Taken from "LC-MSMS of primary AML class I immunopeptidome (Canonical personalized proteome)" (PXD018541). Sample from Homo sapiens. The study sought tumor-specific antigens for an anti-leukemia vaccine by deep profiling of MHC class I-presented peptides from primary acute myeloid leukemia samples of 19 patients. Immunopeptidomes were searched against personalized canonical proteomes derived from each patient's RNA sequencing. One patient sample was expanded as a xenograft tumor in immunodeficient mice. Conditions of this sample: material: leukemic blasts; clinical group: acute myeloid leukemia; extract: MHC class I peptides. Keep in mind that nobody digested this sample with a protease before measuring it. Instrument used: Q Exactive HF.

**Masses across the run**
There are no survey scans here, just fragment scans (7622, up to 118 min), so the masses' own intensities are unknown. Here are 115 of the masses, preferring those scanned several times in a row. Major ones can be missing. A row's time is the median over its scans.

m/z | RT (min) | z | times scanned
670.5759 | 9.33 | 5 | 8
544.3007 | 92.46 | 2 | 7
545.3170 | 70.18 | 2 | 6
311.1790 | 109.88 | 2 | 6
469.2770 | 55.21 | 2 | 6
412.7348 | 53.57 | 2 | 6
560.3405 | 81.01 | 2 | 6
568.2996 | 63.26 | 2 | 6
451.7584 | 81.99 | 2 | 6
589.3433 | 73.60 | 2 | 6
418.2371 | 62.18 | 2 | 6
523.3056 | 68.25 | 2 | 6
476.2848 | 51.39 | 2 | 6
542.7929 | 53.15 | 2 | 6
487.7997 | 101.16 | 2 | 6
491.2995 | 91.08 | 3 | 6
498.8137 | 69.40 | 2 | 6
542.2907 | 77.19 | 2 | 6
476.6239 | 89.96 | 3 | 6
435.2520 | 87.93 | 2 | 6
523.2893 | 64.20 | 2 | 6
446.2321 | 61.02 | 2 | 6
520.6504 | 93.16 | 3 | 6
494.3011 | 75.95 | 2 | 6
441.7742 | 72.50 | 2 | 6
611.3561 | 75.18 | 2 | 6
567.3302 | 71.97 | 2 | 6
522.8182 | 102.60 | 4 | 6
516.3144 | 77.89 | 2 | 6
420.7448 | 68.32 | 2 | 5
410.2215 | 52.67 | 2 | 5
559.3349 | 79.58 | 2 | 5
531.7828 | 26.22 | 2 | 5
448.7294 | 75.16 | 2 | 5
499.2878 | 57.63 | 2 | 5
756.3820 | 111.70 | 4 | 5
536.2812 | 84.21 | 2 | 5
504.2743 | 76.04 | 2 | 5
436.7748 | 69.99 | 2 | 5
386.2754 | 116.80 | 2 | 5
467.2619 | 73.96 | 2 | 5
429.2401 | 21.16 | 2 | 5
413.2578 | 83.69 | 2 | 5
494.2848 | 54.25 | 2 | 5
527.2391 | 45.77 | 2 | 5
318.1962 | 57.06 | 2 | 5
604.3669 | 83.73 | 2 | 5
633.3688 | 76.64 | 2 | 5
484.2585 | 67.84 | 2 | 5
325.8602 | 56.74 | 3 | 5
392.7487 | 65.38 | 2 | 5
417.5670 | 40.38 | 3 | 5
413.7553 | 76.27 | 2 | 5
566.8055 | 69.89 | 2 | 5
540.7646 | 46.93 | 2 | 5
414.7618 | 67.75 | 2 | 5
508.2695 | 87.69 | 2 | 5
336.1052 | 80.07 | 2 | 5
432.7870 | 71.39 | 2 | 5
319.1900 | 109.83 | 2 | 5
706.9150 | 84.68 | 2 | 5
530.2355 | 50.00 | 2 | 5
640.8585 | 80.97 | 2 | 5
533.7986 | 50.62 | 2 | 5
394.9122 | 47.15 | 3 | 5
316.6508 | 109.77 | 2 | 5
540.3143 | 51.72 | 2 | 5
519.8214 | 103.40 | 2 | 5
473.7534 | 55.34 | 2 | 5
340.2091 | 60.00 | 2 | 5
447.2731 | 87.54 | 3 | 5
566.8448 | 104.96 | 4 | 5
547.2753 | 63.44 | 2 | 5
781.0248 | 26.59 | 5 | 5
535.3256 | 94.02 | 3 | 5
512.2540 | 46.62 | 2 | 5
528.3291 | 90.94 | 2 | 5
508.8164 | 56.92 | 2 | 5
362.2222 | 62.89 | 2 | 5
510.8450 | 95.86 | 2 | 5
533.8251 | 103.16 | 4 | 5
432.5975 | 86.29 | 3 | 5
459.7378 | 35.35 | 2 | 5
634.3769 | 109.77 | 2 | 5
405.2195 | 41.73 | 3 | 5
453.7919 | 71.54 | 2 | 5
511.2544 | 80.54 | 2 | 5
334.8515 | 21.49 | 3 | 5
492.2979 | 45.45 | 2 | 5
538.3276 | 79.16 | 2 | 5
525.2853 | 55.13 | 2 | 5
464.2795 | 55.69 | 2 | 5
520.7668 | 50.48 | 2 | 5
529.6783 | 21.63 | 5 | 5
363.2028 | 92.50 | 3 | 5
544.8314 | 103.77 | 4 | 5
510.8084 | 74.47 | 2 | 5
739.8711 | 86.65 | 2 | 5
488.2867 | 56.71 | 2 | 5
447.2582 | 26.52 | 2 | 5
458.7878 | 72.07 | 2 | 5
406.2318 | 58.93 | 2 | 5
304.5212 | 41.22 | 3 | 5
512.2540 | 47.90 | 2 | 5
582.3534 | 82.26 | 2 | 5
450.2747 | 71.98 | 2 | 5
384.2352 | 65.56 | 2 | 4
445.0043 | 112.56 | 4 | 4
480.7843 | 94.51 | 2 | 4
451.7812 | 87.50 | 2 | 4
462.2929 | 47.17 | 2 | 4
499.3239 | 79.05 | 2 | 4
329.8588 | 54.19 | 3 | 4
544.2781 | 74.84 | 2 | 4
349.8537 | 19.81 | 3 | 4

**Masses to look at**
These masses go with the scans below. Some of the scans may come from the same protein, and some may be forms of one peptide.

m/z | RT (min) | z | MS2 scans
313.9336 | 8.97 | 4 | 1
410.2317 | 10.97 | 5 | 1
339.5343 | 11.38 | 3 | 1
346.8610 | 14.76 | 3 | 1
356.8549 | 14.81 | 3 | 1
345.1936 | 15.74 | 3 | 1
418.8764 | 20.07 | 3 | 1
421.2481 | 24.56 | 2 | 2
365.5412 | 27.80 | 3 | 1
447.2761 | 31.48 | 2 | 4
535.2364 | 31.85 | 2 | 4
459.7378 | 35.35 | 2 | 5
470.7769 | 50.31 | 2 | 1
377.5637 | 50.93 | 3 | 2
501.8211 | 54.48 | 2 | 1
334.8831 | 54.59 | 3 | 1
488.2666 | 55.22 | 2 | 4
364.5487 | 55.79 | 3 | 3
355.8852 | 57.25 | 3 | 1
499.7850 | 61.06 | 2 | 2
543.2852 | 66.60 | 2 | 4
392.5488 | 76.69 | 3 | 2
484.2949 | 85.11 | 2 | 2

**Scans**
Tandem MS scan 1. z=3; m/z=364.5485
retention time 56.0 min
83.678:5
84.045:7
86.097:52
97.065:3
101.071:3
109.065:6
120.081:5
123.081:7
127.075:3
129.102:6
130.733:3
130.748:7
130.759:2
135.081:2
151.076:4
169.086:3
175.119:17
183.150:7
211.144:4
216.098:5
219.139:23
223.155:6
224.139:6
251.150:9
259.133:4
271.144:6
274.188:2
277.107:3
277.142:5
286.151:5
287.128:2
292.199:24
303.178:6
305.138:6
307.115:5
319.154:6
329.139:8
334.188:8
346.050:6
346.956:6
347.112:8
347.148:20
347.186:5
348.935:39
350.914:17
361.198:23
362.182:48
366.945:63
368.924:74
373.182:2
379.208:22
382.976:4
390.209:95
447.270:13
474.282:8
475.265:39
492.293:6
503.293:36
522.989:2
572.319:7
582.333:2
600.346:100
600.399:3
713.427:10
Call: QLHLPLSQR
How sure: 99%
From: Probable ATP-dependent RNA helicase DDX60-like (DDX60L, Q5H9U9)
Peak annotations:
175.12 → y1
303.18 → y2
390.21 → y3
503.29 → y4
600.35 → y5
713.43 → y6
379.21 → b3
492.29 → b4
286.15 → y2-NH3
373.18 → y3-NH3
582.33 → y5-H2O
224.14 → b2-H2O
361.20 → b3-H2O
362.18 → b3-NH3
474.28 → b4-H2O
475.27 → b4-NH3
572.32 → b5-NH3
101.07 → a1
183.15 → LP-CO internal
211.14 → LP internal
216.10 → SQ internal
223.16 → LH-CO internal
251.15 → LH internal
84.05 → imm(Q-NH3)
86.10 → imm(L/I)

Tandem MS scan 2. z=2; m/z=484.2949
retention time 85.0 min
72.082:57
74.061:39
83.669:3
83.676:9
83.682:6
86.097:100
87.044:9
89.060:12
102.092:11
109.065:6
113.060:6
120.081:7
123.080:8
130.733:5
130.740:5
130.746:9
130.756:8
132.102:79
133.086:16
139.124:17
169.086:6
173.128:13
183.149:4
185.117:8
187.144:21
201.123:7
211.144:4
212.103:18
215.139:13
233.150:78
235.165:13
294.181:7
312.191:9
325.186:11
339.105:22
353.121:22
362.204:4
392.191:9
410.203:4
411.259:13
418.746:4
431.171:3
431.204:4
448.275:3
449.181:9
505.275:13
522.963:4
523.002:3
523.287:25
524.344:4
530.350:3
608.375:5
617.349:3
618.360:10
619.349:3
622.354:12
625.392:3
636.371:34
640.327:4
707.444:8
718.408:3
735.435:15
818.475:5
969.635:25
Call: LPNPTLVTI
How sure: 99%
From: UPF0489 protein C5orf22 (C5orf22, Q49AR2)
Peak annotations:
132.10 → y1
233.15 → y2
211.14 → b2
325.19 → b3
523.29 → b5
636.37 → b6
735.44 → b7
215.14 → y2-H2O
625.39 → y6-H2O
505.28 → b5-H2O
618.36 → b6-H2O
619.35 → b6-NH3
718.41 → b7-NH3
818.48 → b8-H2O
183.15 → a2
608.38 → a6
707.44 → a7
173.13 → VT-CO internal
201.12 → VT internal
212.10 → PN internal
294.18 → PTL-H2O internal
312.19 → PTL internal
410.20 → PNPT internal
411.26 → PTLV internal
622.35 → PNPTLV internal
72.08 → imm(V)
74.06 → imm(T)
86.10 → imm(L/I)

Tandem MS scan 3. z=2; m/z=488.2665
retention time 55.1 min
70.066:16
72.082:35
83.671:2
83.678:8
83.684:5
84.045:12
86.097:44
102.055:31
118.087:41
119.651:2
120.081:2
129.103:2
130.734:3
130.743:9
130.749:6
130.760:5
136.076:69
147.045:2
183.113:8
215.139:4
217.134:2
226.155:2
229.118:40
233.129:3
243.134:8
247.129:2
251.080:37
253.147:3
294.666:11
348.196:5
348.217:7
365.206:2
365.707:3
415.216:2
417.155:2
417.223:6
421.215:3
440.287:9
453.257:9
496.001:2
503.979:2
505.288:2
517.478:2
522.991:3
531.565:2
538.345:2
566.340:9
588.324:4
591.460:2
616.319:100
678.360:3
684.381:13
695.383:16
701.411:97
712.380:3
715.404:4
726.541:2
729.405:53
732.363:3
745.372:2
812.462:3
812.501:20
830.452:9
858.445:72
Call: YPRAQLEV
How sure: 99%
From: Exosome complex component MTR3 (EXOSC6, Q5RKV6)
Peak annotations:
118.09 → y1
247.13 → y2
715.40 → y6
812.46 → y7
417.22 → b3
616.32 → b5
729.41 → b6
365.21 → b6^2+
858.45 → b7
229.12 → y2-H2O
712.38 → b6-NH3
421.22 → b7-NH3^2+
233.13 → a2
588.32 → a5
701.41 → a6
830.45 → a7
215.14 → LE-CO internal
243.13 → LE internal
453.26 → PRAQ internal
566.34 → PRAQL internal
695.38 → PRAQLE internal
70.07 → imm(P)
72.08 → imm(V)
84.05 → imm(E-H2O)
86.10 → imm(L/I)
102.06 → imm(E)
136.08 → imm(Y)

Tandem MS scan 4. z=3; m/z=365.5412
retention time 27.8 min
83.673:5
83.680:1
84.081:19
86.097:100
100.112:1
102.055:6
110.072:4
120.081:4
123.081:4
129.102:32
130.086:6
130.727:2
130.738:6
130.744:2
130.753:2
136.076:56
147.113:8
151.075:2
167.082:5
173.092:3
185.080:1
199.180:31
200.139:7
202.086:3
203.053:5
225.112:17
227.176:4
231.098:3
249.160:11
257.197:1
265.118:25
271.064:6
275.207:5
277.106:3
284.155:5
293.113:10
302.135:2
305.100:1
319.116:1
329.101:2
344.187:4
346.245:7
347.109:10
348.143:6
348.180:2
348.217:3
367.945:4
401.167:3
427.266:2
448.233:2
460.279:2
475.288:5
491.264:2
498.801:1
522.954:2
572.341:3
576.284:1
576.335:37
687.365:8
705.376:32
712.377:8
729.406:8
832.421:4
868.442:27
Call: LIYETEAKK
How sure: 99%
From: RNA-binding protein 25 (RBM25, P49756)
Peak annotations:
147.11 → y1
275.21 → y2
346.25 → y3
475.29 → y4
576.34 → y5
705.38 → y6
868.44 → y7
491.26 → y8^2+
227.18 → b2
129.10 → y1-H2O
130.09 → y1-NH3
257.20 → y2-H2O
687.37 → y6-H2O
344.19 → y6-H2O^2+
199.18 → a2
200.14 → AK internal
231.10 → ET internal
265.12 → YE-CO internal
293.11 → YE internal
302.14 → TEA internal
84.08 → imm(K-NH3)
86.10 → imm(L/I)
102.06 → imm(E)
136.08 → imm(Y)

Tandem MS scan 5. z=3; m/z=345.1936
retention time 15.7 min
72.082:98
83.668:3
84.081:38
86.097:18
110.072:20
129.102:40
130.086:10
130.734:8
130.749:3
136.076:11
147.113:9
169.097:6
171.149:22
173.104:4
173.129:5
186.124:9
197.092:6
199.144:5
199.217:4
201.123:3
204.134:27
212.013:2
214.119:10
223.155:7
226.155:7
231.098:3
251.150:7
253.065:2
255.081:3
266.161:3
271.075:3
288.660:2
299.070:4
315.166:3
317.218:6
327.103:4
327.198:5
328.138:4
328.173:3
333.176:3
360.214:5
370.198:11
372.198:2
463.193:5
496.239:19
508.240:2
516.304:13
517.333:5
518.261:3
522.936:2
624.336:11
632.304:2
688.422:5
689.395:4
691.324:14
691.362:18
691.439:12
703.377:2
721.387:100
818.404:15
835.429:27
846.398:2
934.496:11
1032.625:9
Call: VVNPKYEGK
How sure: 99%
From: Integrin beta-1 (ITGB1, P05556)
Peak annotations:
147.11 → y1
204.13 → y2
333.18 → y3
496.24 → y4
624.34 → y5
721.39 → y6
835.43 → y7
934.50 → y8
199.14 → b2
129.10 → y1-H2O
130.09 → y1-NH3
186.12 → y2-H2O
315.17 → y3-H2O
703.38 → y6-H2O
818.40 → y7-NH3
171.15 → a2
214.12 → VN internal
226.16 → PK internal
518.26 → PKYE internal
72.08 → imm(V)
84.08 → imm(K-NH3)
136.08 → imm(Y)

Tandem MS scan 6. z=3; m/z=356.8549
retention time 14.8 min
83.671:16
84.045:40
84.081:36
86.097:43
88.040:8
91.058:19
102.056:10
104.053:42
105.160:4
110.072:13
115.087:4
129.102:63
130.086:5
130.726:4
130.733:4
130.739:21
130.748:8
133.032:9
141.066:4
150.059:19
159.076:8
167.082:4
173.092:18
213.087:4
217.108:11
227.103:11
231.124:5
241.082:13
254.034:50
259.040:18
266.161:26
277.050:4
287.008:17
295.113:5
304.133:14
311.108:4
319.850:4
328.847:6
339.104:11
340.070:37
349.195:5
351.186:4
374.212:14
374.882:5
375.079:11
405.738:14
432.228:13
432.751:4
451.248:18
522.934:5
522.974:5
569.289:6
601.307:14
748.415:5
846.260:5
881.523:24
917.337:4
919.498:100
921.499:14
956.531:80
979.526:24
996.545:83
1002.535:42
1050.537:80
Call: EELKHKPGM
How sure: 99%
From: Signal recognition particle subunit SRP72 (SRP72, O76094)
Peak annotations:
150.06 → y1
304.13 → y3
432.23 → y4
569.29 → y5
349.20 → y6^2+
405.74 → y7^2+
919.50 → b8
921.50 → y8-H2O
241.08 → b2-H2O
374.21 → b6-H2O^2+
451.25 → b8-H2O^2+
102.06 → a1
84.05 → imm(E-H2O)
84.08 → imm(K-NH3)
86.10 → imm(L/I)
104.05 → imm(M)
110.07 → imm(H)

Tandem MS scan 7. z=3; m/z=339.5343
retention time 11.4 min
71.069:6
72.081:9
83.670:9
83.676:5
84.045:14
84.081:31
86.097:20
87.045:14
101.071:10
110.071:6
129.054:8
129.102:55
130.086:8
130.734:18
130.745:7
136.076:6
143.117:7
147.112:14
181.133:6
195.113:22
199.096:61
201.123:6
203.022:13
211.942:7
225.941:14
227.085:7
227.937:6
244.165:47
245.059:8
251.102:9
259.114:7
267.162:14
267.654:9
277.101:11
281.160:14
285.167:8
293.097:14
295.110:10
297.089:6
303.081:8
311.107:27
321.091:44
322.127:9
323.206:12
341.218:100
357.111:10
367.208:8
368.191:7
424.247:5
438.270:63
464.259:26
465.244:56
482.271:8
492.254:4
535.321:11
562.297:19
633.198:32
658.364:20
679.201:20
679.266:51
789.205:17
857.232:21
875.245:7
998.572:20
Call: QQKPPPPPK
How sure: 99%
From: ATP-dependent clpX-like chaperone, mitochondrial (CLPX, O76031)
Peak annotations:
147.11 → y1
244.17 → y2
341.22 → y3
438.27 → y4
535.32 → y5
482.27 → b4
129.10 → y1-H2O
130.09 → y1-NH3
323.21 → y3-H2O
367.21 → b3-H2O
368.19 → b3-NH3
464.26 → b4-H2O
465.24 → b4-NH3
562.30 → b5-NH3
281.16 → b5-H2O^2+
658.36 → b6-H2O
101.07 → a1
84.05 → imm(Q-NH3)
84.08 → imm(K-NH3)

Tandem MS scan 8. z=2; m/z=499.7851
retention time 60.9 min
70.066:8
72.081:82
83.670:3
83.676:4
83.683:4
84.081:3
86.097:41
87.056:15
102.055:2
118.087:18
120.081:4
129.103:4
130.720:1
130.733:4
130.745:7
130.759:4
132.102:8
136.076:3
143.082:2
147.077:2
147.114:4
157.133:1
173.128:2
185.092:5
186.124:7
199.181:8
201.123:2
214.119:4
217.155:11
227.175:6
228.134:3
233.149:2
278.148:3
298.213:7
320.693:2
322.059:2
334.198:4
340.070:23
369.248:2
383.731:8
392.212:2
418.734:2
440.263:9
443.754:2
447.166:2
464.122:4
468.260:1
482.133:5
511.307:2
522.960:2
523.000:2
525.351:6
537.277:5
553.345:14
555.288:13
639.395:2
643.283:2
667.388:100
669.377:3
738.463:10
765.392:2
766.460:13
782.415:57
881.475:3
Call: DPRVSINVV
How sure: 95%
From: HMG domain-containing protein 3 (HMGXB3, Q12766)
Peak annotations:
118.09 → y1
217.16 → y2
468.26 → b4
555.29 → b5
278.15 → b5^2+
782.42 → b7
537.28 → b5-H2O
765.39 → b7-NH3
185.09 → a2
440.26 → a4
173.13 → SI-CO internal
186.12 → NV-CO internal
201.12 → SI internal
214.12 → NV internal
228.13 → IN internal
553.35 → PRVSI internal
667.39 → PRVSIN internal
70.07 → imm(P)
72.08 → imm(V)
86.10 → imm(L/I)
87.06 → imm(N)

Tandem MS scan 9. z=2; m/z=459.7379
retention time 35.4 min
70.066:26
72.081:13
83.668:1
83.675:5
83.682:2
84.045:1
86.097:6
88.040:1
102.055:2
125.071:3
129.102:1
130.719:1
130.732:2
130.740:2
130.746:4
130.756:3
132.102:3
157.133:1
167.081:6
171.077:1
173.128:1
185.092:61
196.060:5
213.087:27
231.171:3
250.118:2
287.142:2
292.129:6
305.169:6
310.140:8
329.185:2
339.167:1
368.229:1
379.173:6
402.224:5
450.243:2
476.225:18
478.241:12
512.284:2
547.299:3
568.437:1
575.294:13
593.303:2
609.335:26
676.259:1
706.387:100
Call: DPPPGSHVI
How sure: 99%
From: 28S rRNA (cytosine-C(5))-methyltransferase (NSUN5, Q96P11)
Peak annotations:
132.10 → y1
231.17 → y2
368.23 → y3
512.28 → y5
609.34 → y6
305.17 → y6^2+
706.39 → y7
402.22 → y8^2+
213.09 → b2
310.14 → b3
292.13 → b3-H2O
88.04 → a1
185.09 → a2
339.17 → PPGS internal
379.17 → PGSH internal
476.23 → PPGSH internal
478.24 → PGSHV internal
575.29 → PPGSHV internal
70.07 → imm(P)
72.08 → imm(V)
86.10 → imm(L/I)

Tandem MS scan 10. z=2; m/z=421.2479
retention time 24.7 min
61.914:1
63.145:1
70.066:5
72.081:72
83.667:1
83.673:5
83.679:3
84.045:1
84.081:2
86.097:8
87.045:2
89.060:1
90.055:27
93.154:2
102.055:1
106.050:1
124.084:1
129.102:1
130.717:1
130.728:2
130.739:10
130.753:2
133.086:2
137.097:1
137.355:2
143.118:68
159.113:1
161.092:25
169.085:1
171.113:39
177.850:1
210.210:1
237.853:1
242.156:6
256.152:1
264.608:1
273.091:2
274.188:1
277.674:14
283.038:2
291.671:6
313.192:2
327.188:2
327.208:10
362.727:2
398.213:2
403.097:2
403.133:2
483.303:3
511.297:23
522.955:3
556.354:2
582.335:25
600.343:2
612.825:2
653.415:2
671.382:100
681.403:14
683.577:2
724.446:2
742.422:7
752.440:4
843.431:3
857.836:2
Call: VAPRSGLAA
How sure: 98%
From: Deoxyuridine 5'-triphosphate nucleotidohydrolase, mitochondrial (DUT, P33316)
Peak annotations:
90.06 → y1
161.09 → y2
671.38 → y7
742.42 → y8
171.11 → b2
511.30 → b5
256.15 → b5^2+
681.40 → b7
752.44 → b8
327.19 → y7-H2O^2+
143.12 → a2
483.30 → a5
724.45 → a8
398.21 → PRSG internal
582.34 → PRSGLA internal
70.07 → imm(P)
72.08 → imm(V)
86.10 → imm(L/I)

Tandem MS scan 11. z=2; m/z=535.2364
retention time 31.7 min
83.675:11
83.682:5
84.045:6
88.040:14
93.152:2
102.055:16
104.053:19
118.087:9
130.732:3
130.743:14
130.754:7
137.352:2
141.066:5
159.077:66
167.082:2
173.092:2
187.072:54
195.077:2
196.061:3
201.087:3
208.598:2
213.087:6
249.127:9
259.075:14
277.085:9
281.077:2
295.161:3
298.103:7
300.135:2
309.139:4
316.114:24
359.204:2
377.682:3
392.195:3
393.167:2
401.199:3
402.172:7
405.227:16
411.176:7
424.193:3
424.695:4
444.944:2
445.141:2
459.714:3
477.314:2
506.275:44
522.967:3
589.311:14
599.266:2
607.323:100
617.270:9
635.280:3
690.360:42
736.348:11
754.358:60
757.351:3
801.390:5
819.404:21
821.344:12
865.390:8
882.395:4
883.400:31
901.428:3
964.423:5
Call: DAEM[Oxidation]TTRMV
How sure: 99%
From: Proteasome subunit beta type-10 (PSMB10, P40306)
Peak annotations:
118.09 → y1
249.13 → y2
405.23 → y3
506.28 → y4
607.32 → y5
754.36 → y6
377.68 → y6^2+
883.40 → y7
187.07 → b2
316.11 → b3
821.34 → b7
411.18 → b7^2+
589.31 → y5-H2O
295.16 → y5-H2O^2+
690.36 → y6-CH4SO
736.35 → y6-H2O
819.40 → y7-CH4SO
865.39 → y7-H2O
298.10 → b3-H2O
445.14 → b4-H2O
757.35 → b7-CH4SO
402.17 → b7-H2O^2+
88.04 → a1
159.08 → a2
173.09 → AE-CO internal
201.09 → AE internal
259.08 → EM[Oxidation]-H2O internal
277.09 → EM[Oxidation] internal
359.20 → TTR internal
84.05 → imm(E-H2O)
102.06 → imm(E)
104.05 → imm(M)

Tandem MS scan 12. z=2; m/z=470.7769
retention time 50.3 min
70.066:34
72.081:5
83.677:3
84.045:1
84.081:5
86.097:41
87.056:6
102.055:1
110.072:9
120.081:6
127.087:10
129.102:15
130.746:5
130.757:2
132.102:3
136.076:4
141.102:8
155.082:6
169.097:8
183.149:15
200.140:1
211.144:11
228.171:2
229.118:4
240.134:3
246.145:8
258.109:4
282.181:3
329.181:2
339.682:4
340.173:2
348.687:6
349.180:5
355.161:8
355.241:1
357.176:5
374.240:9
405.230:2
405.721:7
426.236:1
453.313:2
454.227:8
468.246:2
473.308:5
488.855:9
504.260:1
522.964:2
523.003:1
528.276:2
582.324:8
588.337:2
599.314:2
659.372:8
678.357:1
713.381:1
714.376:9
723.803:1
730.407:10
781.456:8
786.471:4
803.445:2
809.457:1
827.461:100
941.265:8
Call: LPAADVKNI
How sure: 99%
From: Vacuolar protein sorting-associated protein 33A (VPS33A, Q96AX1)
Peak annotations:
132.10 → y1
246.15 → y2
374.24 → y3
473.31 → y4
588.34 → y5
659.37 → y6
730.41 → y7
827.46 → y8
211.14 → b2
282.18 → b3
468.25 → b5
809.46 → b8
405.23 → b8^2+
229.12 → y2-NH3
713.38 → y7-NH3
405.72 → y8-NH3^2+
183.15 → a2
781.46 → a8
141.10 → PA-CO internal
169.10 → PA internal
228.17 → VK internal
240.13 → PAA internal
258.11 → AAD internal
355.16 → PAAD internal
357.18 → AADV internal
454.23 → PAADV internal
582.32 → PAADVK internal
70.07 → imm(P)
72.08 → imm(V)
84.08 → imm(K-NH3)
86.10 → imm(L/I)
87.06 → imm(N)

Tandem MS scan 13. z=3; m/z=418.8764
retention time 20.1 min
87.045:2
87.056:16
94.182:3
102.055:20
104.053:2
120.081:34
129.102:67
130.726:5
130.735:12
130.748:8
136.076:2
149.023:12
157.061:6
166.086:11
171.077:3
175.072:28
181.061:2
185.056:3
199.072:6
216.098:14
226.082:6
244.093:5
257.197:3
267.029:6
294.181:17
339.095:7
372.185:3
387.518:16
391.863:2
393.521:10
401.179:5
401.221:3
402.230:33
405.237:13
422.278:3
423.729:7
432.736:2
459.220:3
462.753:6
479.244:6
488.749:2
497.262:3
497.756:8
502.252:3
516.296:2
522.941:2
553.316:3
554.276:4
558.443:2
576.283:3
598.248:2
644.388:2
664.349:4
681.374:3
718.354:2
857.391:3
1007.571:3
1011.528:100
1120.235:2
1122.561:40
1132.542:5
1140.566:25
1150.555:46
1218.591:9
Call: NESDKQMKKF
How sure: 99%
From: Protein polybromo-1 (PBRM1, Q86U86)
Peak annotations:
166.09 → y1
294.18 → y2
422.28 → y3
553.32 → y4
681.37 → y5
405.24 → y6^2+
462.75 → y7^2+
1011.53 → y8
1140.57 → y9
244.09 → b2
664.35 → y5-NH3
497.26 → y8-H2O^2+
497.76 → y8-NH3^2+
1122.56 → y9-H2O
226.08 → b2-H2O
87.06 → a1
216.10 → a2
257.20 → KK internal
372.19 → DKQ internal
459.22 → SDKQ internal
516.30 → KQMK internal
102.06 → imm(E)
104.05 → imm(M)
120.08 → imm(F)

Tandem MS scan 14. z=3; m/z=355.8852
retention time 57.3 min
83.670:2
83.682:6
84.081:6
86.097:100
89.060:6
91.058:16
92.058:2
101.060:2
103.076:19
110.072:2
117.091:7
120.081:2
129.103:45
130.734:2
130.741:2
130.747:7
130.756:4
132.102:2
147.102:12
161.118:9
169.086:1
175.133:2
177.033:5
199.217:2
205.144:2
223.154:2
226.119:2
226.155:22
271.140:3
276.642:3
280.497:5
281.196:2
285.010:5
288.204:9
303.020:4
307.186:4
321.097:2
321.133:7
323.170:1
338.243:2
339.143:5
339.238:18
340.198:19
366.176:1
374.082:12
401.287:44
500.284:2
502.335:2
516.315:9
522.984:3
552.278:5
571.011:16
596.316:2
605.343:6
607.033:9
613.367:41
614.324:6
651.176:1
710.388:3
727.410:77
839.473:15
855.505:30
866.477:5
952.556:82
Call: LPKNPDLRI
How sure: 99%
From: 26S proteasome non-ATPase regulatory subunit 6 (PSMD6, Q15008)
Peak annotations:
132.10 → y1
288.20 → y2
401.29 → y3
516.32 → y4
613.37 → y5
307.19 → y5^2+
727.41 → y6
855.51 → y7
952.56 → y8
339.24 → b3
710.39 → y6-NH3
161.12 → b3-H2O^2+
226.16 → PK internal
340.20 → PKN internal
552.28 → PKNPD internal
84.08 → imm(K-NH3)
86.10 → imm(L/I)

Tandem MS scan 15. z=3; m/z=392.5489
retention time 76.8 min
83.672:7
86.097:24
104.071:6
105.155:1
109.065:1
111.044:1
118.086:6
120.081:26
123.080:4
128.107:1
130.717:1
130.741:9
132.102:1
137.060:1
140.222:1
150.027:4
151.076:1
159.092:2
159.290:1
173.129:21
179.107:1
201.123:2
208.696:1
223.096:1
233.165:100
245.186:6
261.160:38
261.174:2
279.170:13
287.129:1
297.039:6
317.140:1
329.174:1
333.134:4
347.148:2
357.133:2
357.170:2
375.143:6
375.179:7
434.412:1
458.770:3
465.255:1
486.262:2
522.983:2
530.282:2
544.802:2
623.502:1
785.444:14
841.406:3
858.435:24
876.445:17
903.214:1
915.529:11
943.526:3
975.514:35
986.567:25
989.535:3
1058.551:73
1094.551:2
Call: not identified

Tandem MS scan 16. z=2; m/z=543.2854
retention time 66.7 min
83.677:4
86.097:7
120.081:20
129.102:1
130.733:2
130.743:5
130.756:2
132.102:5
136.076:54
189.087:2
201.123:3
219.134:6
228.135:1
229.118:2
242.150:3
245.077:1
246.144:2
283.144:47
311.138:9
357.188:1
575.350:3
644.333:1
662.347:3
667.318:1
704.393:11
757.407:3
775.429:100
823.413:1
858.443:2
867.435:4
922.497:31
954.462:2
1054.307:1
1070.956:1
Call: YFAERVTSL
How sure: 99%
From: Cysteine-rich protein 1 (CRIP1, P50238)
Peak annotations:
132.10 → y1
219.13 → y2
575.35 → y5
704.39 → y6
775.43 → y7
922.50 → y8
311.14 → b2
667.32 → b5
867.44 → b7
954.46 → b8
201.12 → y2-H2O
283.14 → a2
189.09 → TS internal
357.19 → AER internal
86.10 → imm(L/I)
120.08 → imm(F)
136.08 → imm(Y)

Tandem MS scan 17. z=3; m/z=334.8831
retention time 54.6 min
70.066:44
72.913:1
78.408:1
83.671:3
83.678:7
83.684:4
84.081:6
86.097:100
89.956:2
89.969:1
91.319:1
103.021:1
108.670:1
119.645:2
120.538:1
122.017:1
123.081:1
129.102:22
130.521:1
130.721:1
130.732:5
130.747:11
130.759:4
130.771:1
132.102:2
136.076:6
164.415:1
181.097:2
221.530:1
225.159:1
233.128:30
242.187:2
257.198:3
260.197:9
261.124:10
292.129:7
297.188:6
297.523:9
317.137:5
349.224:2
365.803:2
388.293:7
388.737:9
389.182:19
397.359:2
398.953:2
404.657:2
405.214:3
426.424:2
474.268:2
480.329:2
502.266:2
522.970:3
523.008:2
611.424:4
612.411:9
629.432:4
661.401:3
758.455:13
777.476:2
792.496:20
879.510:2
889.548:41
Call: LPYQIKKI
How sure: 99%
From: E3 ubiquitin-protein ligase UBR4 (UBR4, Q5T4S7)
Peak annotations:
132.10 → y1
260.20 → y2
388.29 → y3
629.43 → y5
792.50 → y6
889.55 → y7
297.19 → y7^3+
502.27 → b4
242.19 → y2-H2O
612.41 → y5-NH3
474.27 → a4
233.13 → PY-CO internal
257.20 → KK internal
261.12 → PY internal
292.13 → YQ internal
389.18 → PYQ internal
405.21 → YQI internal
758.46 → PYQIKK internal
70.07 → imm(P)
84.08 → imm(K-NH3)
86.10 → imm(L/I)
136.08 → imm(Y)

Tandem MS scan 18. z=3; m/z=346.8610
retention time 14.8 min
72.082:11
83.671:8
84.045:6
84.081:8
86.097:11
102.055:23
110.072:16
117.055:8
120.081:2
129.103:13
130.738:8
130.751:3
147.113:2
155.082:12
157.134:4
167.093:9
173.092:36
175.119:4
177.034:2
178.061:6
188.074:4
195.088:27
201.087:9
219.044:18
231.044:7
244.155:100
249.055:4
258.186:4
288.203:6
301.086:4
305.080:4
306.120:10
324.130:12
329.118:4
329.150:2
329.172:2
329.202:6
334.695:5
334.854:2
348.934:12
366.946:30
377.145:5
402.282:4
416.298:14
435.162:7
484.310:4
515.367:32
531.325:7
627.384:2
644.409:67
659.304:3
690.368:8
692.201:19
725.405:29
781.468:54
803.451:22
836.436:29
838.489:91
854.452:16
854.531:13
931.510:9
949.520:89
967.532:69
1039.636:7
Call: AEGHEVKRL
How sure: 99%
From: Serine/threonine-protein phosphatase 4 regulatory subunit 2 (PPP4R2, Q9NY27)
Peak annotations:
288.20 → y2
416.30 → y3
515.37 → y4
258.19 → y4^2+
644.41 → y5
781.47 → y6
838.49 → y7
967.53 → y8
201.09 → b2
627.38 → y5-NH3
949.52 → y8-H2O
173.09 → a2
167.09 → GH-CO internal
195.09 → GH internal
306.12 → EGH-H2O internal
324.13 → EGH internal
72.08 → imm(V)
84.05 → imm(E-H2O)
84.08 → imm(K-NH3)
86.10 → imm(L/I)
102.06 → imm(E)
110.07 → imm(H)

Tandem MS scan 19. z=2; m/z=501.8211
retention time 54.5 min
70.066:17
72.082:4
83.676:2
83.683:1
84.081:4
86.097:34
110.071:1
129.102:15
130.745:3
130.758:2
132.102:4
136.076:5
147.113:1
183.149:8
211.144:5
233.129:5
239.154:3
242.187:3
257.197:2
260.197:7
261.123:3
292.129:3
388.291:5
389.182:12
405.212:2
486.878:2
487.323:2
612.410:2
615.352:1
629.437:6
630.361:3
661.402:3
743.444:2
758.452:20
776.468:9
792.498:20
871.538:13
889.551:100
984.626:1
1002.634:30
The same neutral mass as scan 17, in a different charge state and at about the same time. Recurring here: that scan's y1, y2, y3, y5, y6 and y7.
Call: LPYQIKKI
How sure: 99%
From: E3 ubiquitin-protein ligase UBR4 (UBR4, Q5T4S7)
Peak annotations:
132.10 → y1
260.20 → y2
388.29 → y3
629.44 → y5
792.50 → y6
889.55 → y7
211.14 → b2
615.35 → b5
743.44 → b6
871.54 → b7
242.19 → y2-H2O
612.41 → y5-NH3
183.15 → a2
1002.63 → precursor
233.13 → PY-CO internal
257.20 → KK internal
261.12 → PY internal
292.13 → YQ internal
389.18 → PYQ internal
405.21 → YQI internal
630.36 → PYQIK internal
758.45 → PYQIKK internal
70.07 → imm(P)
84.08 → imm(K-NH3)
86.10 → imm(L/I)
136.08 → imm(Y)

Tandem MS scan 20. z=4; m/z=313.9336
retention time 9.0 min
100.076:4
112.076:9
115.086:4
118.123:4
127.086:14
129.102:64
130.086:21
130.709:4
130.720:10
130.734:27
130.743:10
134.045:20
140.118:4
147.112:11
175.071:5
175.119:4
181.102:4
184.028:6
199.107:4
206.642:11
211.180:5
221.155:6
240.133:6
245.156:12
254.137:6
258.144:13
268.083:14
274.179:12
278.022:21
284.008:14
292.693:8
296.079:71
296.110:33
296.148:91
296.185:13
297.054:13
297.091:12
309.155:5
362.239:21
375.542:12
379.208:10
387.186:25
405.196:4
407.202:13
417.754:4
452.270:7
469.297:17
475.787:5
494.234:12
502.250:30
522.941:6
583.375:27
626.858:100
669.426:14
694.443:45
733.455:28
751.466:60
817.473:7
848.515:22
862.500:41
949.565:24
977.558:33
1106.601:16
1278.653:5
Call: RVRGPKGPEEK
How sure: 99%
From: Heterogeneous nuclear ribonucleoprotein U (HNRNPU, Q00839)
Peak annotations:
147.11 → y1
405.20 → y3
502.25 → y4
206.64 → b3^2+
469.30 → b4
694.44 → b6
751.47 → b7
848.52 → b8
977.56 → b9
1106.60 → b10
129.10 → y1-H2O
130.09 → y1-NH3
258.14 → y2-H2O
387.19 → y3-H2O
452.27 → b4-NH3
733.46 → b7-H2O
949.57 → a9
626.86 → precursor^2+

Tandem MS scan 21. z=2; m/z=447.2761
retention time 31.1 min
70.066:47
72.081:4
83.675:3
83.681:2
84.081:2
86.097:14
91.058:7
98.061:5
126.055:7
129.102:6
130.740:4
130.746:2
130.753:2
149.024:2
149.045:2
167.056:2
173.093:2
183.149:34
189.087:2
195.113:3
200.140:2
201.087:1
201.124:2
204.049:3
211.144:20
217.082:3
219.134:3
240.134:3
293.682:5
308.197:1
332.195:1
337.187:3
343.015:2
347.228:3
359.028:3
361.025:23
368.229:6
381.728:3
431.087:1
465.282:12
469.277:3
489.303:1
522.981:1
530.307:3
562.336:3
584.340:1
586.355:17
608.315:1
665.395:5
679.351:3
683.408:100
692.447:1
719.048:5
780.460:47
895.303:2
Call: LPPPAAKTV
How sure: 99%
From: E3 ubiquitin-protein ligase RNF181 (RNF181, Q9P0P0)
Peak annotations:
219.13 → y2
347.23 → y3
489.30 → y5
586.36 → y6
293.68 → y6^2+
683.41 → y7
780.46 → y8
211.14 → b2
308.20 → b3
201.12 → y2-H2O
665.40 → y7-H2O
381.73 → y8-H2O^2+
183.15 → a2
195.11 → PP internal
200.14 → AK internal
240.13 → PAA internal
337.19 → PPAA internal
368.23 → PAAK internal
465.28 → PPAAK internal
469.28 → PAAKT internal
562.34 → PPPAAK internal
70.07 → imm(P)
72.08 → imm(V)
84.08 → imm(K-NH3)
86.10 → imm(L/I)

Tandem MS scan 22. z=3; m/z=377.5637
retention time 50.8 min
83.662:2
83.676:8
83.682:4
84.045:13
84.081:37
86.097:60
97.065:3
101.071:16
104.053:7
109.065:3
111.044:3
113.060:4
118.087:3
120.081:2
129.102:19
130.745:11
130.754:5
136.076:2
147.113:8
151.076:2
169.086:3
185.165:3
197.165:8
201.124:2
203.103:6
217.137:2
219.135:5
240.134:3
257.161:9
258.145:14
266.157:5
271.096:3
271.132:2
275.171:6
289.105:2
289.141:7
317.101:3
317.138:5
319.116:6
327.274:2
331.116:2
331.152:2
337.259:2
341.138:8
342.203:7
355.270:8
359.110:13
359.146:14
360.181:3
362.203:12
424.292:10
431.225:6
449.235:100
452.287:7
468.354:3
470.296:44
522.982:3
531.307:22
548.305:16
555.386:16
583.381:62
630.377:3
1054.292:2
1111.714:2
Call: KLIDIVSSQK
How sure: 99%
From: Serine/threonine-protein kinase Chk1 (CHEK1, O14757)
Peak annotations:
147.11 → y1
275.17 → y2
362.20 → y3
449.24 → y4
548.31 → y5
355.27 → b3
470.30 → b4
583.38 → b5
129.10 → y1-H2O
257.16 → y2-H2O
258.15 → y2-NH3
431.23 → y4-H2O
337.26 → b3-H2O
452.29 → b4-H2O
327.27 → a3
555.39 → a5
342.20 → LID internal
84.05 → imm(Q-NH3)
84.08 → imm(K-NH3)
86.10 → imm(L/I)
101.07 → imm(Q)

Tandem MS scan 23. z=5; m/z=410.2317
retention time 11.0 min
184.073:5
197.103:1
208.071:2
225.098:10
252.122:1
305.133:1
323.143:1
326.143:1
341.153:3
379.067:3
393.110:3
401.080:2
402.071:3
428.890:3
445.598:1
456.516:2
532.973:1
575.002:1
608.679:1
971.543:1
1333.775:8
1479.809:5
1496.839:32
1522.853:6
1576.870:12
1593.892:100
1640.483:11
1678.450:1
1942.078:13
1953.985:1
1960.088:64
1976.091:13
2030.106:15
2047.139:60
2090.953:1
Call: SHTKPYVRSKGRKFERA
How sure: 90%
From: Large ribosomal subunit protein eL18 (RPL18, Q07020)
Peak annotations:
1333.78 → y11
1496.84 → y12
1593.89 → y13
1960.09 → y16
225.10 → b2
326.14 → b3
1479.81 → y12-NH3
1576.87 → y13-NH3
1942.08 → y16-H2O
971.54 → y16-H2O^2+
197.10 → a2

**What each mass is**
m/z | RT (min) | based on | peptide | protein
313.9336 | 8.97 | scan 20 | RVRGPKGPEEK | HNRNPU
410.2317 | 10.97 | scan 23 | SHTKPYVRSKGRKFERA | RPL18
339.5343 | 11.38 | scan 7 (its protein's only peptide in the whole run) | QQKPPPPPK | CLPX (rests on one peptide)
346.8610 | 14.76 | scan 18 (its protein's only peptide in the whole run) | AEGHEVKRL | PPP4R2 (rests on one peptide)
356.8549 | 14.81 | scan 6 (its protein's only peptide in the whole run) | EELKHKPGM | SRP72 (rests on one peptide)
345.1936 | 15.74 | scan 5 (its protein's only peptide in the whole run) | VVNPKYEGK | ITGB1 (rests on one peptide)
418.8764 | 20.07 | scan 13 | NESDKQMKKF | PBRM1
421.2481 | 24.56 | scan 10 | VAPRSGLAA | DUT
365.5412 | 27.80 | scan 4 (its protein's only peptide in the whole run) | LIYETEAKK | RBM25 (rests on one peptide)
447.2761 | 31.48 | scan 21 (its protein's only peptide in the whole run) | LPPPAAKTV | RNF181 (rests on one peptide)
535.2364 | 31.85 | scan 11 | DAEM[Oxidation]TTRMV | PSMB10
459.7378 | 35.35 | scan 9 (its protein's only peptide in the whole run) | DPPPGSHVI | NSUN5 (rests on one peptide)
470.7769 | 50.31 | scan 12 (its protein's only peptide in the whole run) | LPAADVKNI | VPS33A (rests on one peptide)
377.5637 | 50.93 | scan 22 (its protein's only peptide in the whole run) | KLIDIVSSQK | CHEK1 (rests on one peptide)
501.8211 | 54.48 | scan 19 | LPYQIKKI | UBR4
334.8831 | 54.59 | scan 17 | LPYQIKKI | UBR4
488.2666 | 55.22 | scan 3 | YPRAQLEV | EXOSC6
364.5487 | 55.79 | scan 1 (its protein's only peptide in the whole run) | QLHLPLSQR | DDX60L (rests on one peptide)
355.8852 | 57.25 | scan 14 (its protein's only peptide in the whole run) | LPKNPDLRI | PSMD6 (rests on one peptide)
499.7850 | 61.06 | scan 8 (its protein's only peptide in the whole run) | DPRVSINVV | HMGXB3 (rests on one peptide)
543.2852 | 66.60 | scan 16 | YFAERVTSL | CRIP1
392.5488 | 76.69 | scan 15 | unknown | -
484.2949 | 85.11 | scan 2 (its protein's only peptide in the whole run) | LPNPTLVTI | C5orf22 (rests on one peptide)